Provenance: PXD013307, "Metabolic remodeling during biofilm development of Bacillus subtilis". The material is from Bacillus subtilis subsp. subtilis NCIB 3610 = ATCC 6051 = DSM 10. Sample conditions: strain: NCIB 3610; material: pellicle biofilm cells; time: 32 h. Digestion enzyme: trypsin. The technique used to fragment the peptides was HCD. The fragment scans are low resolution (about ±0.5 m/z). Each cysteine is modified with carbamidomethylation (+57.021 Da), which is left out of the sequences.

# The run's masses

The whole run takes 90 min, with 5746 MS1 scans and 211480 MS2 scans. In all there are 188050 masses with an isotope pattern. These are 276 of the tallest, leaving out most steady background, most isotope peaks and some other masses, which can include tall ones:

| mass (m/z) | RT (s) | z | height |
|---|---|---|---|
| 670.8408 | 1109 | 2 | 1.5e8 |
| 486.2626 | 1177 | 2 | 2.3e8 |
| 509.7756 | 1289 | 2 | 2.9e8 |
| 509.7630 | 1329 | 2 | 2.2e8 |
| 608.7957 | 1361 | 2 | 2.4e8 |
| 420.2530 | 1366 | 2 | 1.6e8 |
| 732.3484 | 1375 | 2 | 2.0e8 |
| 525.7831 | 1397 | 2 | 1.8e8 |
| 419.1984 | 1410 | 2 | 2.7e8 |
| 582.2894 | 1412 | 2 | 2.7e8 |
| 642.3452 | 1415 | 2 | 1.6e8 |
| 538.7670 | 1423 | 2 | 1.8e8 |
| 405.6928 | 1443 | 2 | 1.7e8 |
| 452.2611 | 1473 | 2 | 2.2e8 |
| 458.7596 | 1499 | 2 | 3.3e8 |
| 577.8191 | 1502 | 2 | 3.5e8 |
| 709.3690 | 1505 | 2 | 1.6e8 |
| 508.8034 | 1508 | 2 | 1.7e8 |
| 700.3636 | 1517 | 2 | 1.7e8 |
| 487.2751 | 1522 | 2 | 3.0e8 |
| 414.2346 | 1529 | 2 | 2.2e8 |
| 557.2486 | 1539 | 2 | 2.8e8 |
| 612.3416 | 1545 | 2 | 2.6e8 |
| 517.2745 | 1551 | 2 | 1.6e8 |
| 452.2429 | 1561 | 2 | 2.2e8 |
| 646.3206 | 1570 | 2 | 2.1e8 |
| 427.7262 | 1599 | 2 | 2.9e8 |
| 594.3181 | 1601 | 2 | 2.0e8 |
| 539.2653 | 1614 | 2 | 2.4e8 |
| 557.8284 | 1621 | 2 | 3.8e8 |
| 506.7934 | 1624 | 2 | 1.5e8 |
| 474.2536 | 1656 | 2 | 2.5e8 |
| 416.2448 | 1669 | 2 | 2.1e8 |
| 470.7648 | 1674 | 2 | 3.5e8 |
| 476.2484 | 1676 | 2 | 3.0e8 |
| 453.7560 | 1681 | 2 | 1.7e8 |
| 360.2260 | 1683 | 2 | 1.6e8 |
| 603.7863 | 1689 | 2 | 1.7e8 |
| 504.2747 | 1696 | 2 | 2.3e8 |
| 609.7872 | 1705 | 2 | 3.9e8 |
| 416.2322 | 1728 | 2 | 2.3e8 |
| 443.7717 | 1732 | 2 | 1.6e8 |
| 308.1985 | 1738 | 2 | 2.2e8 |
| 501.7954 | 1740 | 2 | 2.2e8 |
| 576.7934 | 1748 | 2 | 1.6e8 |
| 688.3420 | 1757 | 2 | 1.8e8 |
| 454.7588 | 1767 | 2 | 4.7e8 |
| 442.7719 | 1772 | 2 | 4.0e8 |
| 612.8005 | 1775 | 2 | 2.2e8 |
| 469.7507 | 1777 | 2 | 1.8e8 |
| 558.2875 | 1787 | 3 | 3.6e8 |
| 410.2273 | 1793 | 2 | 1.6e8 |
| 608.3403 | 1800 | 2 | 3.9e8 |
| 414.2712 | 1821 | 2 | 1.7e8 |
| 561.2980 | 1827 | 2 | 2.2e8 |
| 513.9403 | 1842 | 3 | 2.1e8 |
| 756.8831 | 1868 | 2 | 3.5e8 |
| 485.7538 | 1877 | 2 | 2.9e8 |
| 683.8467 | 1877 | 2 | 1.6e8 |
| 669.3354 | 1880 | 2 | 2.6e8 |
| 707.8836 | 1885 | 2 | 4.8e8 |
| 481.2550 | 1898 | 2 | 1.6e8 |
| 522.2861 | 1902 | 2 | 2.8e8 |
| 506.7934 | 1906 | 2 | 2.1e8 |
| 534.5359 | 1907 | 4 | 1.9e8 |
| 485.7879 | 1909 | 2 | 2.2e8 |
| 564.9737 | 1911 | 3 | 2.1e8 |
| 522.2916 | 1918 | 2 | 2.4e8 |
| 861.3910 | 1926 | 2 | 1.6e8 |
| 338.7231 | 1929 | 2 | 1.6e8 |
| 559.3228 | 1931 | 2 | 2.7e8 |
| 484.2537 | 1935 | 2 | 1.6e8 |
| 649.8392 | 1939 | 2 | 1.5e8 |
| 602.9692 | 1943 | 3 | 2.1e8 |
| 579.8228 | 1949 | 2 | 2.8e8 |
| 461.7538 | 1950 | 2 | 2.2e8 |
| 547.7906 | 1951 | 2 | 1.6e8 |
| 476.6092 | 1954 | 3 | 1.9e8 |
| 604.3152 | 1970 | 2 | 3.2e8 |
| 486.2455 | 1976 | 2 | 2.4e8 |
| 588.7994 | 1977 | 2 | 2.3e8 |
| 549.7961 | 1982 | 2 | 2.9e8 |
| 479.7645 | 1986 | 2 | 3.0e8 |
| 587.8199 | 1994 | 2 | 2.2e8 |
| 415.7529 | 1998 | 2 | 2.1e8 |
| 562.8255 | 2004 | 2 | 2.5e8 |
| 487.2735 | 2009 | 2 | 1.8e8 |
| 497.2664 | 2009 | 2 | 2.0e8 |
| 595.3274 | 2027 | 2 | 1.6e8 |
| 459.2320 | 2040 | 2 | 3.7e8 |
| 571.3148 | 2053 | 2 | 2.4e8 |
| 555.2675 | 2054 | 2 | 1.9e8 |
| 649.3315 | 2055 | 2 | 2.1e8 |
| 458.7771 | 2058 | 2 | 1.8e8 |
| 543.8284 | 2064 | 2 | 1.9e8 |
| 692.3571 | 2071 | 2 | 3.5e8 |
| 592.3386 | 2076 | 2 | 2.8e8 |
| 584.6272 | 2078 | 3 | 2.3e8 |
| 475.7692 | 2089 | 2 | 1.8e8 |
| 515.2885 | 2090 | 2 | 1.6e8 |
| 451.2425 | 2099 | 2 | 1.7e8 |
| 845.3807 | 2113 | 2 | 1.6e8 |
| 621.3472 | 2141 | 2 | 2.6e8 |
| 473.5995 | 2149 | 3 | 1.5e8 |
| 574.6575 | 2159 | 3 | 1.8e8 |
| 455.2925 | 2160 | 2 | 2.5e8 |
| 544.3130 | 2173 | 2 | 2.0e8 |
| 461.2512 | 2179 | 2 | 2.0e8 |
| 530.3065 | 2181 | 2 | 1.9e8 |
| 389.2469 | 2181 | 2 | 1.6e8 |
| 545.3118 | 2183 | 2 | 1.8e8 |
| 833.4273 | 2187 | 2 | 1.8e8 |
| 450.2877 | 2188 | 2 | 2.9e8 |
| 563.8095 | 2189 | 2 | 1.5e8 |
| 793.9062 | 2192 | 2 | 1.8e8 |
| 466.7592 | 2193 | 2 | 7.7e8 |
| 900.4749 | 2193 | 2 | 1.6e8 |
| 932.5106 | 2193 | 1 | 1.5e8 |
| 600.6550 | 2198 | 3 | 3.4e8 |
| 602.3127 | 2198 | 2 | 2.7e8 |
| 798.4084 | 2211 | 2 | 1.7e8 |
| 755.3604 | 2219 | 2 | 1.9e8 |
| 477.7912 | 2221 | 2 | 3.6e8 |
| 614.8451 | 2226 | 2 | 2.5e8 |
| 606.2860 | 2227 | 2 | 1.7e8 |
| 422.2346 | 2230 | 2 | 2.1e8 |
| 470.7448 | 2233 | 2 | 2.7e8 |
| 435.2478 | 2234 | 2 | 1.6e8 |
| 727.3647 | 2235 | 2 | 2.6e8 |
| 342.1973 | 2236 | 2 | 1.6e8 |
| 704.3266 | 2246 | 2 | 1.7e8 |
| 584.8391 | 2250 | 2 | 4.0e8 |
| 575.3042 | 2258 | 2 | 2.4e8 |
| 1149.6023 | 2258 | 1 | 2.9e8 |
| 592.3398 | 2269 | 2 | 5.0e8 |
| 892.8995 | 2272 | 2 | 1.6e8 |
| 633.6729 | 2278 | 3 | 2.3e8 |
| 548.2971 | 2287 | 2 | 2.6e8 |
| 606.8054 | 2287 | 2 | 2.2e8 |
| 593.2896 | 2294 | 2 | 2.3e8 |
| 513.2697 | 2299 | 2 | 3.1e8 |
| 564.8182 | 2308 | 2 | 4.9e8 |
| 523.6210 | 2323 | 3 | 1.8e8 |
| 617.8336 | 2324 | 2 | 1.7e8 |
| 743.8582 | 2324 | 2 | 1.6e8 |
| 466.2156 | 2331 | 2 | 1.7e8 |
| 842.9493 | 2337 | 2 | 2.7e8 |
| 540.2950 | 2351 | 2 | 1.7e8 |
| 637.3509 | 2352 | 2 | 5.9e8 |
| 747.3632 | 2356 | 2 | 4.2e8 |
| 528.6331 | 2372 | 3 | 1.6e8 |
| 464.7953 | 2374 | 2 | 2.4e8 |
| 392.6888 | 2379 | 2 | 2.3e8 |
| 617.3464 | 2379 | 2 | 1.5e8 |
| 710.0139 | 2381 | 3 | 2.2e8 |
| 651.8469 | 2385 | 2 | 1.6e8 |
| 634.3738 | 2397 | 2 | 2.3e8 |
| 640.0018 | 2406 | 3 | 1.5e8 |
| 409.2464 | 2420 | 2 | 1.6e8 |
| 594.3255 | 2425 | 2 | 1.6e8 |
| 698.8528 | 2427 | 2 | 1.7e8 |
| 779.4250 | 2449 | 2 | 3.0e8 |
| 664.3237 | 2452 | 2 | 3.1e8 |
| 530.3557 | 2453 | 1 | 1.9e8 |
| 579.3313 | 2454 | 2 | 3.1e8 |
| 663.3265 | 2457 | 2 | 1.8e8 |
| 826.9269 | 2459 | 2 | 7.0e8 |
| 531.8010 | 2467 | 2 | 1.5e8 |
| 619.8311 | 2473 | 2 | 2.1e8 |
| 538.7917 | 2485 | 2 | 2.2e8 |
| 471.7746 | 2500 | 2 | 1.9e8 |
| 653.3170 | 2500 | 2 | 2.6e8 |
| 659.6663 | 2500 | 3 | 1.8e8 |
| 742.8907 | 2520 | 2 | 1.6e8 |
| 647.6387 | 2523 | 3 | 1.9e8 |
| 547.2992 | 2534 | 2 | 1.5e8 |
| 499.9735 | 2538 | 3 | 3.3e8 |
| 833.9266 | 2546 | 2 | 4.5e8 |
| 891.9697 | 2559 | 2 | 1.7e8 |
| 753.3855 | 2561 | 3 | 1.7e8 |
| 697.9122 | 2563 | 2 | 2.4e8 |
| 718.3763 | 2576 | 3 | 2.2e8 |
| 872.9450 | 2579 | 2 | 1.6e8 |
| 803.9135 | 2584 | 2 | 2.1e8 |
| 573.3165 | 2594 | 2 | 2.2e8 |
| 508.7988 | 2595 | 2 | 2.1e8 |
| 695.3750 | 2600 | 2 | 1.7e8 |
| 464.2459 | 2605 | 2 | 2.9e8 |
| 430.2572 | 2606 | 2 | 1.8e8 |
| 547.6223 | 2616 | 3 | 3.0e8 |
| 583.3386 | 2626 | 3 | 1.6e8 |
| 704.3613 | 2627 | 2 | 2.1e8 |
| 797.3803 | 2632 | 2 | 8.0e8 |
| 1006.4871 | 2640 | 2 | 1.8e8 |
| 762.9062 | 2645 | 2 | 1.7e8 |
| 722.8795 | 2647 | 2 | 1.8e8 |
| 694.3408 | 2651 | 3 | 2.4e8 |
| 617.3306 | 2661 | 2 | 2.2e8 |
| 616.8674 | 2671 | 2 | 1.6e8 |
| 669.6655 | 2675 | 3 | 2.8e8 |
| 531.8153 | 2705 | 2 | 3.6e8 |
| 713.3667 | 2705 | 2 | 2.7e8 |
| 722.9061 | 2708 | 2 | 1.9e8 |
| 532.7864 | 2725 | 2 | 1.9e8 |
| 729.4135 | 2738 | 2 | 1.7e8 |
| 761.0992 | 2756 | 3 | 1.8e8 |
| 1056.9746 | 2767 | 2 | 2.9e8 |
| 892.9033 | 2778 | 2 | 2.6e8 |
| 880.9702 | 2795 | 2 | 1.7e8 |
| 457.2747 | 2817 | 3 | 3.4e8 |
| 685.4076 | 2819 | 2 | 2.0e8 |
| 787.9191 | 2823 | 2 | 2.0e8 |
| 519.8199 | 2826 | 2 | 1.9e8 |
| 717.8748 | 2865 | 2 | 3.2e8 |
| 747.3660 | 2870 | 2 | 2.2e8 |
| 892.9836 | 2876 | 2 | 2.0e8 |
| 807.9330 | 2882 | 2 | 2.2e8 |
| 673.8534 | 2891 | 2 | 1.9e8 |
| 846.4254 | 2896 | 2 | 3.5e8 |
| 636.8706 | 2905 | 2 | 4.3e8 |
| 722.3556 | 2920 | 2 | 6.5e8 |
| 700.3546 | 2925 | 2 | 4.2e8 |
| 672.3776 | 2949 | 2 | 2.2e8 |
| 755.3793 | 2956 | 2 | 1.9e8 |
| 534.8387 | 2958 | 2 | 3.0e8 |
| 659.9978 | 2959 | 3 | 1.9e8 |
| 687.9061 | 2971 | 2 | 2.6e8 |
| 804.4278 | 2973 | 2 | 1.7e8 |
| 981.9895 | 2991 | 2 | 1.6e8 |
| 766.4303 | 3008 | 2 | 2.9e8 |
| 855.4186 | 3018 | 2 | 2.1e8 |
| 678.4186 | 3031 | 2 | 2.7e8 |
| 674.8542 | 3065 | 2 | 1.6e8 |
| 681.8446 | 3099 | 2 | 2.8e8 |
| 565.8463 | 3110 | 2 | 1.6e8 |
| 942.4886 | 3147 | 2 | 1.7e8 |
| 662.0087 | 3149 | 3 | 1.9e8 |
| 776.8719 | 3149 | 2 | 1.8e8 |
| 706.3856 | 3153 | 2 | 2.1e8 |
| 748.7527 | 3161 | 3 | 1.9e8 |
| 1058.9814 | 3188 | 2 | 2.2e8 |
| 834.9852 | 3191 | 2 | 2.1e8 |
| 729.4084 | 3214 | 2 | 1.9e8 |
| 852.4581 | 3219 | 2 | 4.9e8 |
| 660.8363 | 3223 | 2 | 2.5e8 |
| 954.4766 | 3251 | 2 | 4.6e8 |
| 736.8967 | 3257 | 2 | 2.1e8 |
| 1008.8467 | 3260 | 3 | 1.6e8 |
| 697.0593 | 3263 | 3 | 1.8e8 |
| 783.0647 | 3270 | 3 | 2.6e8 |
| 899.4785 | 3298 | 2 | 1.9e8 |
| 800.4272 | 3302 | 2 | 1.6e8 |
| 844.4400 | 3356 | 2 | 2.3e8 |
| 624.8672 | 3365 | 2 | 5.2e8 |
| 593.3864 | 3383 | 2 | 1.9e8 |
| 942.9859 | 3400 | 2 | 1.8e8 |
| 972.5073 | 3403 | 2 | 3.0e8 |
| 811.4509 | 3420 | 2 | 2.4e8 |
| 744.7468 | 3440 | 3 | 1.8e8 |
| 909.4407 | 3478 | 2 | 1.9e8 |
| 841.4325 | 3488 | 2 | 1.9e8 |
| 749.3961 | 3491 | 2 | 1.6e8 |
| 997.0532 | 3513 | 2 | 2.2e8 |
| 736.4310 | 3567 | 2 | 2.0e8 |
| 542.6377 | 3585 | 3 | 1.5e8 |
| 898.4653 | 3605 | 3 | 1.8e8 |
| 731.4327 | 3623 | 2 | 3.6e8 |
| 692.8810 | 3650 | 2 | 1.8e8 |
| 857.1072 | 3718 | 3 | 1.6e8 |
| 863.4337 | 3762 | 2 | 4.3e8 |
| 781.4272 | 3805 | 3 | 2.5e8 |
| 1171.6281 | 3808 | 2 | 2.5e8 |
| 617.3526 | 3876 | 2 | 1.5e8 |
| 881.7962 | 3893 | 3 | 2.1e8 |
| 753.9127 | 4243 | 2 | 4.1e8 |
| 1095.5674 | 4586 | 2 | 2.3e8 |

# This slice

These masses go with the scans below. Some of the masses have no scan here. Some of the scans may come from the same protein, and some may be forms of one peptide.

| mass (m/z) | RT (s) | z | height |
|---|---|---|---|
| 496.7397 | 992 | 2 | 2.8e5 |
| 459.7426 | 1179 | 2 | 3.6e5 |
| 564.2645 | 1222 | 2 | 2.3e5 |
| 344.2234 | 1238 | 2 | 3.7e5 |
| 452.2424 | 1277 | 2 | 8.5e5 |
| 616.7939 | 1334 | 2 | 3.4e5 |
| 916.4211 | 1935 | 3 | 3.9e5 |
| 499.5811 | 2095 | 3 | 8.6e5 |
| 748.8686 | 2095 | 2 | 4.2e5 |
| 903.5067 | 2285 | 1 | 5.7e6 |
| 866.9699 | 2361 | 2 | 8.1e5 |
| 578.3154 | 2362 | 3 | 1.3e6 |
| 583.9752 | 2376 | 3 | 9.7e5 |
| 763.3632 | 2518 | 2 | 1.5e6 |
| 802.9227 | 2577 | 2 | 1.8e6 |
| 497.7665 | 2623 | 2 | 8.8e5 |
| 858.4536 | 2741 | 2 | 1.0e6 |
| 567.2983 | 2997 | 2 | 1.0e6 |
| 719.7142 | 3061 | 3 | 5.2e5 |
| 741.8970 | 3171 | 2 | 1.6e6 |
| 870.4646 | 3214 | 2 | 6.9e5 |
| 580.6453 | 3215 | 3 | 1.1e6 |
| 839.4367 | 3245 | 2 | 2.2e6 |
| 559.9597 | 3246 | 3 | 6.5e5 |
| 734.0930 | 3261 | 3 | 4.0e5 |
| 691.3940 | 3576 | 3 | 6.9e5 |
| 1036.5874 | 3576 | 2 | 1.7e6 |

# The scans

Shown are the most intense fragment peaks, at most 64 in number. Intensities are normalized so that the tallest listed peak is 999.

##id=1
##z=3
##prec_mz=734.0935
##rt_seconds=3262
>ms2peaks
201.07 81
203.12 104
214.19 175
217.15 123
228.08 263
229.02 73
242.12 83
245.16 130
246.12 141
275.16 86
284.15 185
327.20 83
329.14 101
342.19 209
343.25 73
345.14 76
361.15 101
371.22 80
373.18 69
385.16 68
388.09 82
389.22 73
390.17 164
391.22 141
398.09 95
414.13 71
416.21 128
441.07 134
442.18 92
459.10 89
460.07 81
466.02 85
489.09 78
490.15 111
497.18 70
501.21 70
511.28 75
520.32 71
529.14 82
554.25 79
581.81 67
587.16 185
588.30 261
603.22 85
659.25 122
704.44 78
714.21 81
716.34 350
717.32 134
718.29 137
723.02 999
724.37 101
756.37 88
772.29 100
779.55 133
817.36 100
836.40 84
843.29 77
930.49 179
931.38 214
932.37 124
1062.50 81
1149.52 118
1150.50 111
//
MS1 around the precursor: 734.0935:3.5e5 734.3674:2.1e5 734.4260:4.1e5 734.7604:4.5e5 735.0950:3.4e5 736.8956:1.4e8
Peptide: TTVNINIPSGSSVSAIASILKK
Estimated confidence: near certain, 99%
Peak identities:
275.16,y2
588.30,y5
659.25,y6
772.29,y7
843.29,y8
930.49,y9
466.02,y9^2+
723.02,y15^2+
779.55,y16^2+
203.12,b2
416.21,b4
529.14,b5
756.37,b7
371.22,y3-NH3
284.15,b3-H2O
398.09,b4-H2O
511.28,b5-H2O
388.09,y3 or a4
836.40,y17^2+ or b8-NH3

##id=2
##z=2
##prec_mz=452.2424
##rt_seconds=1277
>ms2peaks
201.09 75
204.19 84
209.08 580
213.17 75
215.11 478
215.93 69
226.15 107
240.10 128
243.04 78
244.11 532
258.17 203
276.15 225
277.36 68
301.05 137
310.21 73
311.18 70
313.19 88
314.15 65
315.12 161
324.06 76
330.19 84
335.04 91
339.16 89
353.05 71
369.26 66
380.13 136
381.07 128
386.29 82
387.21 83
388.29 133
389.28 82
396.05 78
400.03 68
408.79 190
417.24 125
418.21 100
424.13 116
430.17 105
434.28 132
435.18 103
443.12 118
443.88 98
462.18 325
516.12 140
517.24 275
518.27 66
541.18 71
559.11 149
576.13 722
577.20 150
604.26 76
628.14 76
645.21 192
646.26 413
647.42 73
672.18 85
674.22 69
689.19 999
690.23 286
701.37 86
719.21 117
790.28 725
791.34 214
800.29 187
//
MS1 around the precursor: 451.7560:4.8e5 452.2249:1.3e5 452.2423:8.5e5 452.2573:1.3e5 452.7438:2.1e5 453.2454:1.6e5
Peptide: LTINGEEK
Estimated confidence: very likely, 85%
Peak identities:
276.15,y2
462.18,y4
576.13,y5
689.19,y6
790.28,y7
215.11,b2
628.14,b6
258.17,y2-H2O
310.21,b3-H2O
424.13,b4-H2O
443.12,parent-H2O^2+
577.20,y5 13C
690.23,y6 13C
791.34,y7 13C

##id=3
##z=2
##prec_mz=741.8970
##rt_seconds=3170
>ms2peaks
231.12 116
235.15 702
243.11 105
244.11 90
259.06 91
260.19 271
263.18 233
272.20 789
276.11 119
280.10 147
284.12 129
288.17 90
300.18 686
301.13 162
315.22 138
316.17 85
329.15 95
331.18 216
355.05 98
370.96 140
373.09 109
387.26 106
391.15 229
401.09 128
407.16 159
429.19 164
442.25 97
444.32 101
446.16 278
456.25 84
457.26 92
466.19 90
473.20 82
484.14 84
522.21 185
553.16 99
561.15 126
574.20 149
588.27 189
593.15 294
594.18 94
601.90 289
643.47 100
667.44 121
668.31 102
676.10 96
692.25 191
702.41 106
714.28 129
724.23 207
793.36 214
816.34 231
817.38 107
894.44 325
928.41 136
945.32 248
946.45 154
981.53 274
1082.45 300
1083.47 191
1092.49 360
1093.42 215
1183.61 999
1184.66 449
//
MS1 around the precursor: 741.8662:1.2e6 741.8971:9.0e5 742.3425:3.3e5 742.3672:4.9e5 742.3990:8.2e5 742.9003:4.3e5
Peptide: IWTTSTTVADFLK
Estimated confidence: near certain, 99%
Peak identities:
260.19,y2
407.16,y3
522.21,y4
593.15,y5
692.25,y6
793.36,y7
894.44,y8
981.53,y9
1082.45,y10
1183.61,y11
300.18,b2
401.09,b3
243.11,y2-NH3
484.14,b4-H2O
272.20,a2
373.09,a3
561.15,a5
594.18,y5 13C
1083.47,y10 13C
1184.66,y11 13C

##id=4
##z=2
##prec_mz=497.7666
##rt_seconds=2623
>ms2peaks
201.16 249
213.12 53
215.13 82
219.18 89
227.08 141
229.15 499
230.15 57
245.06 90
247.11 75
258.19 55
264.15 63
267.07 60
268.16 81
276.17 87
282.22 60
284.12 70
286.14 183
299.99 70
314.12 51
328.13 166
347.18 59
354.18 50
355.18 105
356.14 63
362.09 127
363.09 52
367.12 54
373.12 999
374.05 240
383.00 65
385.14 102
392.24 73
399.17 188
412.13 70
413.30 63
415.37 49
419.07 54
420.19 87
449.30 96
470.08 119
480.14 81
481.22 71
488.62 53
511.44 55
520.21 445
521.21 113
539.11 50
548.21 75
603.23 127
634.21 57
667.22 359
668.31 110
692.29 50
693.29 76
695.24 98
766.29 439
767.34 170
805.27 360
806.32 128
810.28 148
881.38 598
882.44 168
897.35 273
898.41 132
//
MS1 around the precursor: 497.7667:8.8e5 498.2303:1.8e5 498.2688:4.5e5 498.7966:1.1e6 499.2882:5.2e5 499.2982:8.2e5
Peptide: IDVFFPEK
Estimated confidence: near certain, 99%
Peak identities:
276.17,y2
373.12,y3
520.21,y4
667.22,y5
766.29,y6
881.38,y7
229.15,b2
328.13,b3
258.19,y2-H2O
355.18,y3-H2O
201.16,a2
374.05,y3 13C
521.21,y4 13C
668.31,y5 13C
767.34,y6 13C
882.44,y7 13C

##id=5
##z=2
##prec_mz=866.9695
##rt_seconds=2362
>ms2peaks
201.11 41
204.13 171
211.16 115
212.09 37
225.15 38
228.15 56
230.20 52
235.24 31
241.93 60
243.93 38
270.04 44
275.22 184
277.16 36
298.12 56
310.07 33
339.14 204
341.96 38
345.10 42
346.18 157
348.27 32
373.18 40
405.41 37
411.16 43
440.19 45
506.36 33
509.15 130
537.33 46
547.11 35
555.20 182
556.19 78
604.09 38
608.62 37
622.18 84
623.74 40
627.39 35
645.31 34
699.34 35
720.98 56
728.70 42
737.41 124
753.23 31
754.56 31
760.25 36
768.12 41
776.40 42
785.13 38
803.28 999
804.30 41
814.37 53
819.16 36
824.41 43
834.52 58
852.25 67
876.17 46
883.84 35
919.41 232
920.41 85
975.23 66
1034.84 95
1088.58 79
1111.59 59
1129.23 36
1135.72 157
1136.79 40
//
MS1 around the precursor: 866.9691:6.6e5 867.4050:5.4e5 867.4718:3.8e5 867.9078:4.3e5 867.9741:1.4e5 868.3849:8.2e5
Peptide: KMPLQTDPTVLYAAGK
Estimated confidence: near certain, 99%
Peak identities:
204.13,y2
275.22,y3
346.18,y4
509.15,y5
622.18,y6
919.41,y9
1135.72,y11
737.41,y14^2+
803.28,y15^2+
699.34,b6
814.37,b7
1111.59,b10
339.14,b3-H2O
920.41,y9 13C
1136.79,y11 13C

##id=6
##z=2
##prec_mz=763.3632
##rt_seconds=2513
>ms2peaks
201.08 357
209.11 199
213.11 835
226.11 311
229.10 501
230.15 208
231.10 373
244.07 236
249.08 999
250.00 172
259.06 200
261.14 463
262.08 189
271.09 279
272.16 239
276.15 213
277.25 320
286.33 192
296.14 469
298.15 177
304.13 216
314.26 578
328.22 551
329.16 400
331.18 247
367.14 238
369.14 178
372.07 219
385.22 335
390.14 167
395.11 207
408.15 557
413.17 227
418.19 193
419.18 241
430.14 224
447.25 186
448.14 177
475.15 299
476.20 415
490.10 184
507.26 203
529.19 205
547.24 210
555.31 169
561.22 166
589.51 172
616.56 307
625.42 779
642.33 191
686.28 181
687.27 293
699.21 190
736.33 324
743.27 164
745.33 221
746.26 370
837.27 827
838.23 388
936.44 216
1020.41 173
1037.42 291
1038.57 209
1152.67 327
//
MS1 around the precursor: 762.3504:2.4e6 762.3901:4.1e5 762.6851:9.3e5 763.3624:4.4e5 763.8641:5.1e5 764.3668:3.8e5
Peptide: EFPDTVTNDVFNK
Estimated confidence: near certain, 99%
Peak identities:
261.14,y2
408.15,y3
507.26,y4
736.33,y6
837.27,y7
419.18,y7^2+
936.44,y8
1037.42,y9
1152.67,y10
625.42,y11^2+
277.25,b2
244.07,y2-NH3
390.14,y3-H2O
1020.41,y9-NH3
259.06,b2-H2O
249.08,a2
838.23,y7 13C
1038.57,y9 13C

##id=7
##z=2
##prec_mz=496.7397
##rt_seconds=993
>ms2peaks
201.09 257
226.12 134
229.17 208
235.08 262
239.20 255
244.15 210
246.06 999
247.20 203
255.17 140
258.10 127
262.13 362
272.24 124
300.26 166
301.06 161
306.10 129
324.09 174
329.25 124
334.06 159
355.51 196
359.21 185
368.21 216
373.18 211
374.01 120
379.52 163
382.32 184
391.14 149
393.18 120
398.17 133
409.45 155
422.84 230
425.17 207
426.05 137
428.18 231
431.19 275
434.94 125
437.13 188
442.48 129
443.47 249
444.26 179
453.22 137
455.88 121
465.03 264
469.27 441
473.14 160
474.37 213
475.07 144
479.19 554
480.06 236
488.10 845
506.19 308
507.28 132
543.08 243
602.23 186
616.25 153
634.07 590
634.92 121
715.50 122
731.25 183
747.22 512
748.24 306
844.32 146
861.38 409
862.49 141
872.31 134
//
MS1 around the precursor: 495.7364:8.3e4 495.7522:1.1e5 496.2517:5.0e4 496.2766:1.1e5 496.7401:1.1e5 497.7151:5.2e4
Peptide: MNIKDEDK
Estimated confidence: near certain, 99%
Peak identities:
262.13,y2
391.14,y3
506.19,y4
747.22,y6
861.38,y7
431.19,y7^2+
246.06,b2
359.21,b3
602.23,b5
731.25,b6
373.18,y3-H2O
616.25,y5-H2O
469.27,b4-H2O
507.28,y4 13C
748.24,y6 13C
862.49,y7 13C

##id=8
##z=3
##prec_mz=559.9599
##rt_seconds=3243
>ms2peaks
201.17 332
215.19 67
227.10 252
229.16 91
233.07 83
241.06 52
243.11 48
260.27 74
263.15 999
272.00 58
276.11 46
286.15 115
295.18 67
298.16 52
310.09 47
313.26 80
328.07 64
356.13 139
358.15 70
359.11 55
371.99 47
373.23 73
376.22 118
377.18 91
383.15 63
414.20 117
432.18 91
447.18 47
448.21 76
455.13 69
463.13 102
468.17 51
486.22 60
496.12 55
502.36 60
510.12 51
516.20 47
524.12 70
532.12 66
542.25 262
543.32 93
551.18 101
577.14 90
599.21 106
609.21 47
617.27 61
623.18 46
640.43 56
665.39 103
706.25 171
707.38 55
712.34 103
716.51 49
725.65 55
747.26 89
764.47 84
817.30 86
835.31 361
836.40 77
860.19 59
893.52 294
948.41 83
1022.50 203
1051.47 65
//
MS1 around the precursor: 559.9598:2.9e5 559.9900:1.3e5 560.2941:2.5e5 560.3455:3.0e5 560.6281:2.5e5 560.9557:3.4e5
Peptide: LLTMASLIEEEATEK
Estimated confidence: near certain, 99%
Peak identities:
276.11,y2
377.18,y3
448.21,y4
577.14,y5
706.25,y6
835.31,y7
948.41,y8
227.10,b2
328.07,b3
617.27,b6
551.18,b10^2+
817.30,y7-H2O
310.09,b3-H2O
599.21,b6-H2O
712.34,b7-H2O
542.25,b10-H2O^2+
707.38,y6 13C
836.40,y7 13C

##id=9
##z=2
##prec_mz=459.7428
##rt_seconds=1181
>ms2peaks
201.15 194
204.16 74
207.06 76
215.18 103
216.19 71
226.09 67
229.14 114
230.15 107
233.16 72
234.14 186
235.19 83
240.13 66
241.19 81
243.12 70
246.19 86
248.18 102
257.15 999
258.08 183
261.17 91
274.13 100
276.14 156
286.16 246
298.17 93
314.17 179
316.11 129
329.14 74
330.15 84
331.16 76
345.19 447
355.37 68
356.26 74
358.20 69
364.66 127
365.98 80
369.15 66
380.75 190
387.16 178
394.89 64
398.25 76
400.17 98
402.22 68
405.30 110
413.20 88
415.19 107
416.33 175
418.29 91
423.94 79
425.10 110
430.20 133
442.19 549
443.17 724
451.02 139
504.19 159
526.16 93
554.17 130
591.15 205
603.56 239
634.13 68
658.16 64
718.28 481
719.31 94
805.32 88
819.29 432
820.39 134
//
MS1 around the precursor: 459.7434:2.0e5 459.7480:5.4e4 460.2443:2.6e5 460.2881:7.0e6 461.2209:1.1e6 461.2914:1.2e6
Peptide: VTDVVEEK
Estimated confidence: near certain, 99%
Peak identities:
276.14,y2
405.30,y3
504.19,y4
718.28,y6
819.29,y7
201.15,b2
316.11,b3
415.19,b4
298.17,b3-H2O
387.16,y3-H2O or a4
719.31,y6 13C
820.39,y7 13C

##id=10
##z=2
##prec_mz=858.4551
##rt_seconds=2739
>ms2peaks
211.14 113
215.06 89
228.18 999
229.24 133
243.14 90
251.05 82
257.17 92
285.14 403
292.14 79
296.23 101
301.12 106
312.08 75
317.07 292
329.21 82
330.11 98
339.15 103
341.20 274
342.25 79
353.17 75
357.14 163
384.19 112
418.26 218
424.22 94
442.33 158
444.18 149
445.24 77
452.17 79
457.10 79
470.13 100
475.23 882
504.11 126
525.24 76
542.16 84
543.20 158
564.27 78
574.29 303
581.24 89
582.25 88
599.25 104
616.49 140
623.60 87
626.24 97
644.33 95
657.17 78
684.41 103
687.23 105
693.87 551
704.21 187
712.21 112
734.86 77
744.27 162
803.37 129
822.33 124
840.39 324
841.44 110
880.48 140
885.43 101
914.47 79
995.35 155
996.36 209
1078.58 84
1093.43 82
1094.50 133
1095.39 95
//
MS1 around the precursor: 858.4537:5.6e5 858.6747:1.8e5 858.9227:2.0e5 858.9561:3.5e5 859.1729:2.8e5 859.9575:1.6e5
Peptide: INIEPAFQVTVNDAGK
Estimated confidence: very likely, 90%
Peak identities:
504.11,y5
704.21,y7
803.37,y8
1078.58,y10
228.18,b2
341.20,b3
470.13,b4
257.17,y3-H2O
687.23,y7-NH3
914.47,y9-NH3
211.14,b2-NH3
452.17,b4-H2O
442.33,a4

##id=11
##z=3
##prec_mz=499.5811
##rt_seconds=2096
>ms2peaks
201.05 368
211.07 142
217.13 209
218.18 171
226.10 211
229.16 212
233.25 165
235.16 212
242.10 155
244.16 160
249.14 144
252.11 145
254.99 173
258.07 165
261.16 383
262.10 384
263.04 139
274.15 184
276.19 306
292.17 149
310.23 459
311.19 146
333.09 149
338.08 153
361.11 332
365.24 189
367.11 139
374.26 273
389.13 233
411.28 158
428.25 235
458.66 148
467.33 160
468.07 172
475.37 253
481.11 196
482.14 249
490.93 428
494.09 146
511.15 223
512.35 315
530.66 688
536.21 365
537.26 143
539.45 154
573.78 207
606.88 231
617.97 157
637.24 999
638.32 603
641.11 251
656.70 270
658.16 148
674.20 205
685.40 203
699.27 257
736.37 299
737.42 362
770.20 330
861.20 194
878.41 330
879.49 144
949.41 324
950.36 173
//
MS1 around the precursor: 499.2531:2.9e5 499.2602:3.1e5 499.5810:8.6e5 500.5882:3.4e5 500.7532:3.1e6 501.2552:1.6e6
Peptide: GASGFQAGFYHLNK
Estimated confidence: near certain, 99%
Peak identities:
261.16,y2
374.26,y3
511.15,y4
674.20,y5
878.41,y7
949.41,y8
475.37,y8^2+
539.45,y9^2+
310.23,b7^2+
244.16,y2-NH3
879.49,y7 13C
950.36,y8 13C

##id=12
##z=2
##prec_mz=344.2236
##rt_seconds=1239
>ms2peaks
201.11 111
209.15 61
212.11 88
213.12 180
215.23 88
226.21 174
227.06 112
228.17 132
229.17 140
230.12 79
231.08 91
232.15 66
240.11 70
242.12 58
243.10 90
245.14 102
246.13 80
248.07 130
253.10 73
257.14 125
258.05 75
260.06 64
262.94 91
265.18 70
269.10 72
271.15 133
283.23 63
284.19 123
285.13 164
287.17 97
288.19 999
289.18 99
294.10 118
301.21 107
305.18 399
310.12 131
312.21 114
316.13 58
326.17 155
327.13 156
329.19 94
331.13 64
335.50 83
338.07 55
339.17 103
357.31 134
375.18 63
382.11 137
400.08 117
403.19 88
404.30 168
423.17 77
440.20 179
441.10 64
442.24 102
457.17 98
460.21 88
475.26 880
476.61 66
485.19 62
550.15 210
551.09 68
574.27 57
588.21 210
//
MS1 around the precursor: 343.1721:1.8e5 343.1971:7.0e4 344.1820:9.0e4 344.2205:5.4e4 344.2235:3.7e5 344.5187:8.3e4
Peptide: VIAVGTK
Estimated confidence: near certain, 99%
Peak identities:
248.07,y2
305.18,y3
404.30,y4
475.26,y5
213.12,b2
284.19,b3
440.20,b5
231.08,y2-NH3
287.17,y3-H2O
441.10,b5 13C

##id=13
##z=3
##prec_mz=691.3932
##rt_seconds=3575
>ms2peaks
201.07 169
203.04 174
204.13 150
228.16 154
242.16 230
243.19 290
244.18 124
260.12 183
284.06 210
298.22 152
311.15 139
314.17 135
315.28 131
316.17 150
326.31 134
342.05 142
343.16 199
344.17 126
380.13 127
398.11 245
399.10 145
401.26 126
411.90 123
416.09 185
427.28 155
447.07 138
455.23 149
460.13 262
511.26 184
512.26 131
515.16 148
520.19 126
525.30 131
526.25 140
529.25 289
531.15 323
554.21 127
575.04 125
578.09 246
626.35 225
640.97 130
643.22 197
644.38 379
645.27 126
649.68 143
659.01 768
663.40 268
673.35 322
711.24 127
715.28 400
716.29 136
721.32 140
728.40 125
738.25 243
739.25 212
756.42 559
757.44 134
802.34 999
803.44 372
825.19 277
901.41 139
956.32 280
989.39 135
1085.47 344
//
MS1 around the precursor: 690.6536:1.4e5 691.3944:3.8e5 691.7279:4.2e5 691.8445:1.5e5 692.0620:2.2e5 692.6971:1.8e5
Compared with scan 1, the neutral mass is about 128.10 Da lighter. The peaks in common include scan 1's b2, b4, b5 and b7. Shifted by that mass, divided by the ion's charge: scan 1's y5 to 460.13 (y4 here), y6 to 531.15 (y5 here), y7 to 644.38 (y6 here), y9 to 802.34 (y8 here), y15^2+ to 659.01 (y14^2+ here).
Peptide: TTVNINIPSGSSVSAIASILK
Estimated confidence: near certain, 99%
Peak identities:
260.12,y2
460.13,y4
531.15,y5
644.38,y6
802.34,y8
901.41,y9
659.01,y14^2+
203.04,b2
416.09,b4
529.25,b5
643.22,b6
756.42,b7
242.16,y2-H2O
284.06,b3-H2O
398.11,b4-H2O
511.26,b5-H2O
738.25,b7-H2O
626.35,y6-H2O or b6-NH3
715.28,y7 or y15^2+
645.27,y6 13C
757.44,b7 13C
803.44,y8 13C

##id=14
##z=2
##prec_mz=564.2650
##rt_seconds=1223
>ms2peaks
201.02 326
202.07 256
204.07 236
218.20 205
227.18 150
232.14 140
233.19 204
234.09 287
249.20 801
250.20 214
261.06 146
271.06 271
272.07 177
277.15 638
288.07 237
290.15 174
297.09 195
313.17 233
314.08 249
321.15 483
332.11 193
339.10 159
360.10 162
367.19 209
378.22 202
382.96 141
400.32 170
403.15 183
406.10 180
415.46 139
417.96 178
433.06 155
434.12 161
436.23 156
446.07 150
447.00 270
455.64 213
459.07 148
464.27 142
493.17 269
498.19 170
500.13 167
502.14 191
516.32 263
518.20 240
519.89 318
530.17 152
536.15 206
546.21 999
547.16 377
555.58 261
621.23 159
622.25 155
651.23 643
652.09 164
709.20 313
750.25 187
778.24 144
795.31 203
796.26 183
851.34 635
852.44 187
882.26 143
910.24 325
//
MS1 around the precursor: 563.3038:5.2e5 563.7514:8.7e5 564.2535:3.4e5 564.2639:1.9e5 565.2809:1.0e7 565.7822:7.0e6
Peptide: FETVSASGDSK
Estimated confidence: near certain, 99%
Peak identities:
234.09,y2
406.10,y4
493.17,y5
651.23,y7
750.25,y8
851.34,y9
277.15,b2
378.22,b3
332.11,y3-NH3
360.10,b3-H2O
546.21,b5-H2O
249.20,a2
547.16,b5-H2O 13C
652.09,y7 13C
852.44,y9 13C

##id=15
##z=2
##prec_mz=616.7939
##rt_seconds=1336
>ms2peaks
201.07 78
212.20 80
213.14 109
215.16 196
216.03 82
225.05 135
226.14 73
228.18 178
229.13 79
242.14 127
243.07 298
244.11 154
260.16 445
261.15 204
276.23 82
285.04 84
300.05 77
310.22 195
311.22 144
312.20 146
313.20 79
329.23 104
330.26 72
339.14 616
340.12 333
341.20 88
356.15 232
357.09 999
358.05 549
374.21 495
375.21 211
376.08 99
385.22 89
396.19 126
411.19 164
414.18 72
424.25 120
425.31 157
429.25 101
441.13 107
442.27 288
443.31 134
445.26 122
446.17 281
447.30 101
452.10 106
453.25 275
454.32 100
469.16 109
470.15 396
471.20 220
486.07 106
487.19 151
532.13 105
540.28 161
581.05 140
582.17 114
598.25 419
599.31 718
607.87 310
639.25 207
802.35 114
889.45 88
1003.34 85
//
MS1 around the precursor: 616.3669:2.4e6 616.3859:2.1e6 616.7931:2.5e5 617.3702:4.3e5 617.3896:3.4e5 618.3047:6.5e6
Peptide: QTNSYVETYK
Estimated confidence: very likely, 90%
Peak identities:
310.22,y2
411.19,y3
540.28,y4
639.25,y5
802.35,y6
889.45,y7
445.26,y7^2+
1003.34,y8
212.20,b2-H2O
213.14,b2-NH3
414.18,b4-NH3
607.87,parent-H2O^2+

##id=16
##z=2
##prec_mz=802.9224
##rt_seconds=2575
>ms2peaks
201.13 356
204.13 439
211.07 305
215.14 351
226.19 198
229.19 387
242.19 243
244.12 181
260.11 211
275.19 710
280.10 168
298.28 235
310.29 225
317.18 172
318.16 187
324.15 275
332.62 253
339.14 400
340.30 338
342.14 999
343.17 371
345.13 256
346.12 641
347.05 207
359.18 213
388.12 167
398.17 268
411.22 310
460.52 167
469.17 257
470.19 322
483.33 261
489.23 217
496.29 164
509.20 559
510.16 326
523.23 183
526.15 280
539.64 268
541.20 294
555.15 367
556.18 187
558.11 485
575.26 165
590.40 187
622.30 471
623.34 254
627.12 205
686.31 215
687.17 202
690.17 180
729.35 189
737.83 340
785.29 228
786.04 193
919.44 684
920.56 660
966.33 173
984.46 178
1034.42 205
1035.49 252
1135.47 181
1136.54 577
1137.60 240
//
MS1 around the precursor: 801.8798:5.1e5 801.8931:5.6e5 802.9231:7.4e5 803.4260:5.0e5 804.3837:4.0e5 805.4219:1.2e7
Relative to scan 5, this peptide measures about 128.09 Da lighter. Recurring here: that scan's y2, y3, y4, y5, y6, y9, y11 and y14^2+. Shifted by that mass: scan 5's b7 to 686.31 (b6 here).
Peptide: MPLQTDPTVLYAAGK
Estimated confidence: near certain, 99%
Peak identities:
204.13,y2
275.19,y3
346.12,y4
509.20,y5
622.30,y6
919.44,y9
460.52,y9^2+
1034.42,y10
1135.47,y11
737.83,y14^2+
229.19,b2
342.14,b3
470.19,b4
686.31,b6
211.07,b2-H2O
324.15,b3-H2O
966.33,b9-NH3
201.13,a2
623.34,y6 13C

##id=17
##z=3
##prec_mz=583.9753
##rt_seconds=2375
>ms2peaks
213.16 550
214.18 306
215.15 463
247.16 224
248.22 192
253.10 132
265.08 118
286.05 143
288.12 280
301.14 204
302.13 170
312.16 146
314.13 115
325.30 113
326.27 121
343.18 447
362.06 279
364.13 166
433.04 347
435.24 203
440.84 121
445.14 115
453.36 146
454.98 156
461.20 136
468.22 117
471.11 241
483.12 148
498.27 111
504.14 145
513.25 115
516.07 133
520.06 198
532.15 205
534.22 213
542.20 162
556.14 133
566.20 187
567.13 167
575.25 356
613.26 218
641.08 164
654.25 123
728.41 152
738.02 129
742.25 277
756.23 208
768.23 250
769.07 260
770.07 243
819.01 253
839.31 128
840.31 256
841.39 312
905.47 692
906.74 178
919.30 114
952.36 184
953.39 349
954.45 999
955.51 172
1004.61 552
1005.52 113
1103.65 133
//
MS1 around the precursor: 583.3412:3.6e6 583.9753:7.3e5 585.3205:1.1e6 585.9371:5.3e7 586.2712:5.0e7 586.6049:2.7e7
Peptide: ITADMDVVYEAAKPVK
Estimated confidence: near certain, 99%
Peak identities:
343.18,y3
471.11,y4
542.20,y5
613.26,y6
742.25,y7
905.47,y8
453.36,y8^2+
1004.61,y9
1103.65,y10
768.23,y14^2+
819.01,y15^2+
215.15,b2
286.05,b3
532.15,b5
1005.52,y9 13C

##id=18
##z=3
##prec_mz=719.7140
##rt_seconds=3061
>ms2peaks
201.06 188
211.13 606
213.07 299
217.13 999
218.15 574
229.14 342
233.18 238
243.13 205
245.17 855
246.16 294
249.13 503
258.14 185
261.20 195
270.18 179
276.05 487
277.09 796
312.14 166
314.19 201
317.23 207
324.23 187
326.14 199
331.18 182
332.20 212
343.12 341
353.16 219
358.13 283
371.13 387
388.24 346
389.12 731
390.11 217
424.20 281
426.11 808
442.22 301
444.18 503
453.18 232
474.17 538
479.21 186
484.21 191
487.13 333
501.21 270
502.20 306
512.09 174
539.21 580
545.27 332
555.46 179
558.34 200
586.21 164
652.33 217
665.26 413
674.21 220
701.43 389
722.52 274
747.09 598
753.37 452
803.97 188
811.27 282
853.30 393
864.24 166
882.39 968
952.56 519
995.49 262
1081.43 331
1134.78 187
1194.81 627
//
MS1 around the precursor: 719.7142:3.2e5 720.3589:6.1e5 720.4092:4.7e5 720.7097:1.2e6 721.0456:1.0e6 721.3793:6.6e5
Peptide: no confident match

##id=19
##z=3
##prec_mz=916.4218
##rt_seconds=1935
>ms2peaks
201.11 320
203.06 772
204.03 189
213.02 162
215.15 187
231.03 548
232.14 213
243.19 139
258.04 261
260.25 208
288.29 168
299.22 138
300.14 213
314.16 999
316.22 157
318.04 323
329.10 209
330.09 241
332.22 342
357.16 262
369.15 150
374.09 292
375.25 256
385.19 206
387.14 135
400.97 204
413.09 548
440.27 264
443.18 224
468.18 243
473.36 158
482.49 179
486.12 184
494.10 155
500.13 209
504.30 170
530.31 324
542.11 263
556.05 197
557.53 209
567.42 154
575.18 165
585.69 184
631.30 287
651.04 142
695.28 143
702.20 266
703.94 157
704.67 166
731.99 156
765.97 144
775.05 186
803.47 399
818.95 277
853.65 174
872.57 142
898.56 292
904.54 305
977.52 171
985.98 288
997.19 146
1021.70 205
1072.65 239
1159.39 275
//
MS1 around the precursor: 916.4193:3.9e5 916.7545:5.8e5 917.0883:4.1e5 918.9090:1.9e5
Peptide: VMTVSSTAYTASCSGCSGHTATGVNLK
Estimated confidence: near certain, 99%
Peak identities:
260.25,y2
374.09,y3
473.36,y4
530.31,y5
631.30,y6
316.22,y6^2+
702.20,y7
803.47,y8
695.28,y14^2+
775.05,y15^2+
985.98,y19^2+
1021.70,y20^2+
1159.39,y23^2+
231.03,b2
332.22,b3
243.19,y2-NH3
357.16,y3-NH3
213.02,b2-H2O
314.16,b3-H2O
413.09,b4-H2O
500.13,b5-H2O
203.06,a2
904.54,y18^2+ or b18^2+

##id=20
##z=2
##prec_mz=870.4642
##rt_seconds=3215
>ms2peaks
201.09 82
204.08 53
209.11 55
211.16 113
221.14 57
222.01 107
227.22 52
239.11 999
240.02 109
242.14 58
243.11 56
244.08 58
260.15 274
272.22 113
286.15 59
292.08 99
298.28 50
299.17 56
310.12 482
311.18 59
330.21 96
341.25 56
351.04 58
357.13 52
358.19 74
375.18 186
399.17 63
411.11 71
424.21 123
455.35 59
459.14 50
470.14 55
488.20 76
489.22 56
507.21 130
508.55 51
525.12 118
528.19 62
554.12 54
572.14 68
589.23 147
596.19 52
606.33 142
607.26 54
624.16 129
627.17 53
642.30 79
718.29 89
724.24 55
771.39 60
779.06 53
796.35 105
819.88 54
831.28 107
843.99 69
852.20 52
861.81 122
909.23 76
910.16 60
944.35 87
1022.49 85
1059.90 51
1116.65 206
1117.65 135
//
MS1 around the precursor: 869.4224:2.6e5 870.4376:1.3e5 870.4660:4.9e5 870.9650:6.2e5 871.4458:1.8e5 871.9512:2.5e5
Peptide: THANTVGDLLETLDIK
Estimated confidence: near certain, 99%
Peak identities:
260.15,y2
375.18,y3
488.20,y4
589.23,y5
718.29,y6
831.28,y7
944.35,y8
1116.65,y10
819.88,y15^2+
239.11,b2
310.12,b3
424.21,b4
525.12,b5
624.16,b6
796.35,b8
909.23,b9
1022.49,b10
242.14,y2-H2O
357.13,y3-H2O
358.19,y3-NH3
221.14,b2-H2O
292.08,b3-H2O
507.21,b5-H2O
606.33,b6-H2O
211.16,a2
596.19,a6
1117.65,y10 13C

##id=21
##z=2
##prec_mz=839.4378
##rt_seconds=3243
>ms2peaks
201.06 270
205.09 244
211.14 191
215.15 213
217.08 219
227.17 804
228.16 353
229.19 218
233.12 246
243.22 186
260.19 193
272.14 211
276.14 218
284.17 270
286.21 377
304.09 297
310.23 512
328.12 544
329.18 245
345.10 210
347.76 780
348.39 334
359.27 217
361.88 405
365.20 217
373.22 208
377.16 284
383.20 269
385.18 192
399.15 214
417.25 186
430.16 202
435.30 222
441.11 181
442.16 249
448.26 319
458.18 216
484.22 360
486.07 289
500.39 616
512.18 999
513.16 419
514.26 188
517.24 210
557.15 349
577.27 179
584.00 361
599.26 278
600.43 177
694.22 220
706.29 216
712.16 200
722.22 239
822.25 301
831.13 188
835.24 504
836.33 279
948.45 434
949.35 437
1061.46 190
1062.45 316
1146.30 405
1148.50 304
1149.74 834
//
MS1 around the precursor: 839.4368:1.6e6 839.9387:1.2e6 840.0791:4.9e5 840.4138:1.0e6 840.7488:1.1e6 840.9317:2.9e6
Same neutral mass as scan 8, at another charge and at about the same time. Shared peaks include that scan's b3, y2, y3, y4, y5, y6, y7 and y8.
Peptide: LLTMASLIEEEATEK
Estimated confidence: near certain, 99%
Peak identities:
276.14,y2
377.16,y3
448.26,y4
577.27,y5
706.29,y6
835.24,y7
948.45,y8
1061.46,y9
1148.50,y10
227.17,b2
328.12,b3
430.16,y4-H2O
310.23,b3-H2O
512.18,b5-H2O
599.26,b6-H2O
513.16,b5-H2O 13C
836.33,y7 13C

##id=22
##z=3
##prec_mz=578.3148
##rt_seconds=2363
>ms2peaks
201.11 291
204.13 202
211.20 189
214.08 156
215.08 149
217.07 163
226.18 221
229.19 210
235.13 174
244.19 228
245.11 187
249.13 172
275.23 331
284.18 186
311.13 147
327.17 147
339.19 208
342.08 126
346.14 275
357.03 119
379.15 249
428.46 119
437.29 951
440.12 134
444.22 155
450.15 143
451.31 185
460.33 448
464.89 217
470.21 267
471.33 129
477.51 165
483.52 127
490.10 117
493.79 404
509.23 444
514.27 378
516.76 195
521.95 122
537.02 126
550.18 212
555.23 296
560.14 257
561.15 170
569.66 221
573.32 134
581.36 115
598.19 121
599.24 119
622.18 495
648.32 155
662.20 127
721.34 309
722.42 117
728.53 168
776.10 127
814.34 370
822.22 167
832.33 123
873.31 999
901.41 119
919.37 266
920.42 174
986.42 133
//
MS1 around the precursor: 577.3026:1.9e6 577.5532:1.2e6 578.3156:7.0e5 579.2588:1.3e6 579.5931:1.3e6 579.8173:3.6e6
The same neutral mass as scan 5, at another charge and at about the same time. Recurring here: that scan's b7, y2, y3, y4, y5, y6 and y9.
Peptide: KMPLQTDPTVLYAAGK
Estimated confidence: near certain, 99%
Peak identities:
204.13,y2
275.23,y3
346.14,y4
509.23,y5
622.18,y6
721.34,y7
919.37,y9
460.33,y9^2+
357.03,b3
470.21,b4
598.19,b5
814.34,b7
722.42,y7 13C
920.42,y9 13C

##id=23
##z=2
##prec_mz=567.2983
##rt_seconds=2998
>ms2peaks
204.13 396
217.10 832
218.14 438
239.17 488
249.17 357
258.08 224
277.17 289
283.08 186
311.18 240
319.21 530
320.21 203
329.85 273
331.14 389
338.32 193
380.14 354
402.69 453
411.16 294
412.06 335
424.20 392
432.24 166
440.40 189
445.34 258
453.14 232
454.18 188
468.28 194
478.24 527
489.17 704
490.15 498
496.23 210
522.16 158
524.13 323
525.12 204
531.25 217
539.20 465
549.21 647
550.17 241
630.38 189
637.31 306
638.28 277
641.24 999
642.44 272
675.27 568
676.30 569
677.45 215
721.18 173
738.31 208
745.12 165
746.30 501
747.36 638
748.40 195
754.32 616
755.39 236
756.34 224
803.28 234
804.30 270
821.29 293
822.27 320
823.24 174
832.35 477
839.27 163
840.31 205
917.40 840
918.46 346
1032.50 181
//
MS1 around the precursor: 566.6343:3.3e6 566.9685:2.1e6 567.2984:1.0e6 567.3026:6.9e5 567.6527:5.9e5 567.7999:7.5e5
Peptide: TDYLYFLAK
Estimated confidence: near certain, 99%
Peak identities:
331.14,y3
478.24,y4
641.24,y5
754.32,y6
917.40,y7
1032.50,y8
217.10,b2
380.14,b3
803.28,b6
642.44,y5 13C
755.39,y6 13C
918.46,y7 13C

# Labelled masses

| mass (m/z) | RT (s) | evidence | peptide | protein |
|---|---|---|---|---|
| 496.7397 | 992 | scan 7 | MNIKDEDK | yabE |
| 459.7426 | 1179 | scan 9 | VTDVVEEK | yabE |
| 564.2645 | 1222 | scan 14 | FETVSASGDSK | yabE |
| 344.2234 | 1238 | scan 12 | VIAVGTK | yabE |
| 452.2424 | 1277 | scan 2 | LTINGEEK | yabE |
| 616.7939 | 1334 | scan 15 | QTNSYVETYK | mltG |
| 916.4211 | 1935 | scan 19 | VMTVSSTAYTASCSGCSGHTATGVNLK | yabE |
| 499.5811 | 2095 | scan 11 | GASGFQAGFYHLNK | mltG |
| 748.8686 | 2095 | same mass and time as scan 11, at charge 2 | GASGFQAGFYHLNK | mltG |
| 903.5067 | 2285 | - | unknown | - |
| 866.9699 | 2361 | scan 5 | KMPLQTDPTVLYAAGK | mltG |
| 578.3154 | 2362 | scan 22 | KMPLQTDPTVLYAAGK | mltG |
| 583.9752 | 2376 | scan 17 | ITADMDVVYEAAKPVK | yabE |
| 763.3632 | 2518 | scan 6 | EFPDTVTNDVFNK | mltG |
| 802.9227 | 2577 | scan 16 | MPLQTDPTVLYAAGK | mltG |
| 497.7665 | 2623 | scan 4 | IDVFFPEK | yabE |
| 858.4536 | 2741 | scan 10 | INIEPAFQVTVNDAGK | yabE |
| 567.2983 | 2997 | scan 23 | TDYLYFLAK | mltG |
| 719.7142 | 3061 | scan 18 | unknown | - |
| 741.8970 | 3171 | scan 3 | IWTTSTTVADFLK | yabE |
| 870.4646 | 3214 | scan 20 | THANTVGDLLETLDIK | yabE |
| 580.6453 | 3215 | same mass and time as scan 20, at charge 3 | THANTVGDLLETLDIK | yabE |
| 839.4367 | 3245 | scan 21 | LLTMASLIEEEATEK | mltG |
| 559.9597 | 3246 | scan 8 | LLTMASLIEEEATEK | mltG |
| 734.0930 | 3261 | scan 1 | TTVNINIPSGSSVSAIASILKK | mltG |
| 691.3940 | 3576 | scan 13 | TTVNINIPSGSSVSAIASILK | mltG |
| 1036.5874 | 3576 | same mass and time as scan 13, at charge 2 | TTVNINIPSGSSVSAIASILK | mltG |

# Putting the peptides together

- Scans 1, 5, 6, 8, 11, 13, 15, 16, 21, 22 and 23: 9 peptides of Endolytic murein transglycosylase (mltG, O34758). These scans cover residues 48-69, 87-100, 164-176, 210-219, 232-246, 263-278 and 324-332 of its 360 residues.
- Scans 2, 3, 4, 7, 9, 10, 12, 14, 17, 19 and 20: 11 peptides of Putative cell wall shaping protein YabE (yabE, P37546). These scans cover residues 53-68, 83-106, 146-161, 165-177, 181-188, 212-219, 279-285, 291-301, 314-340 and 383-390 of its 407 residues.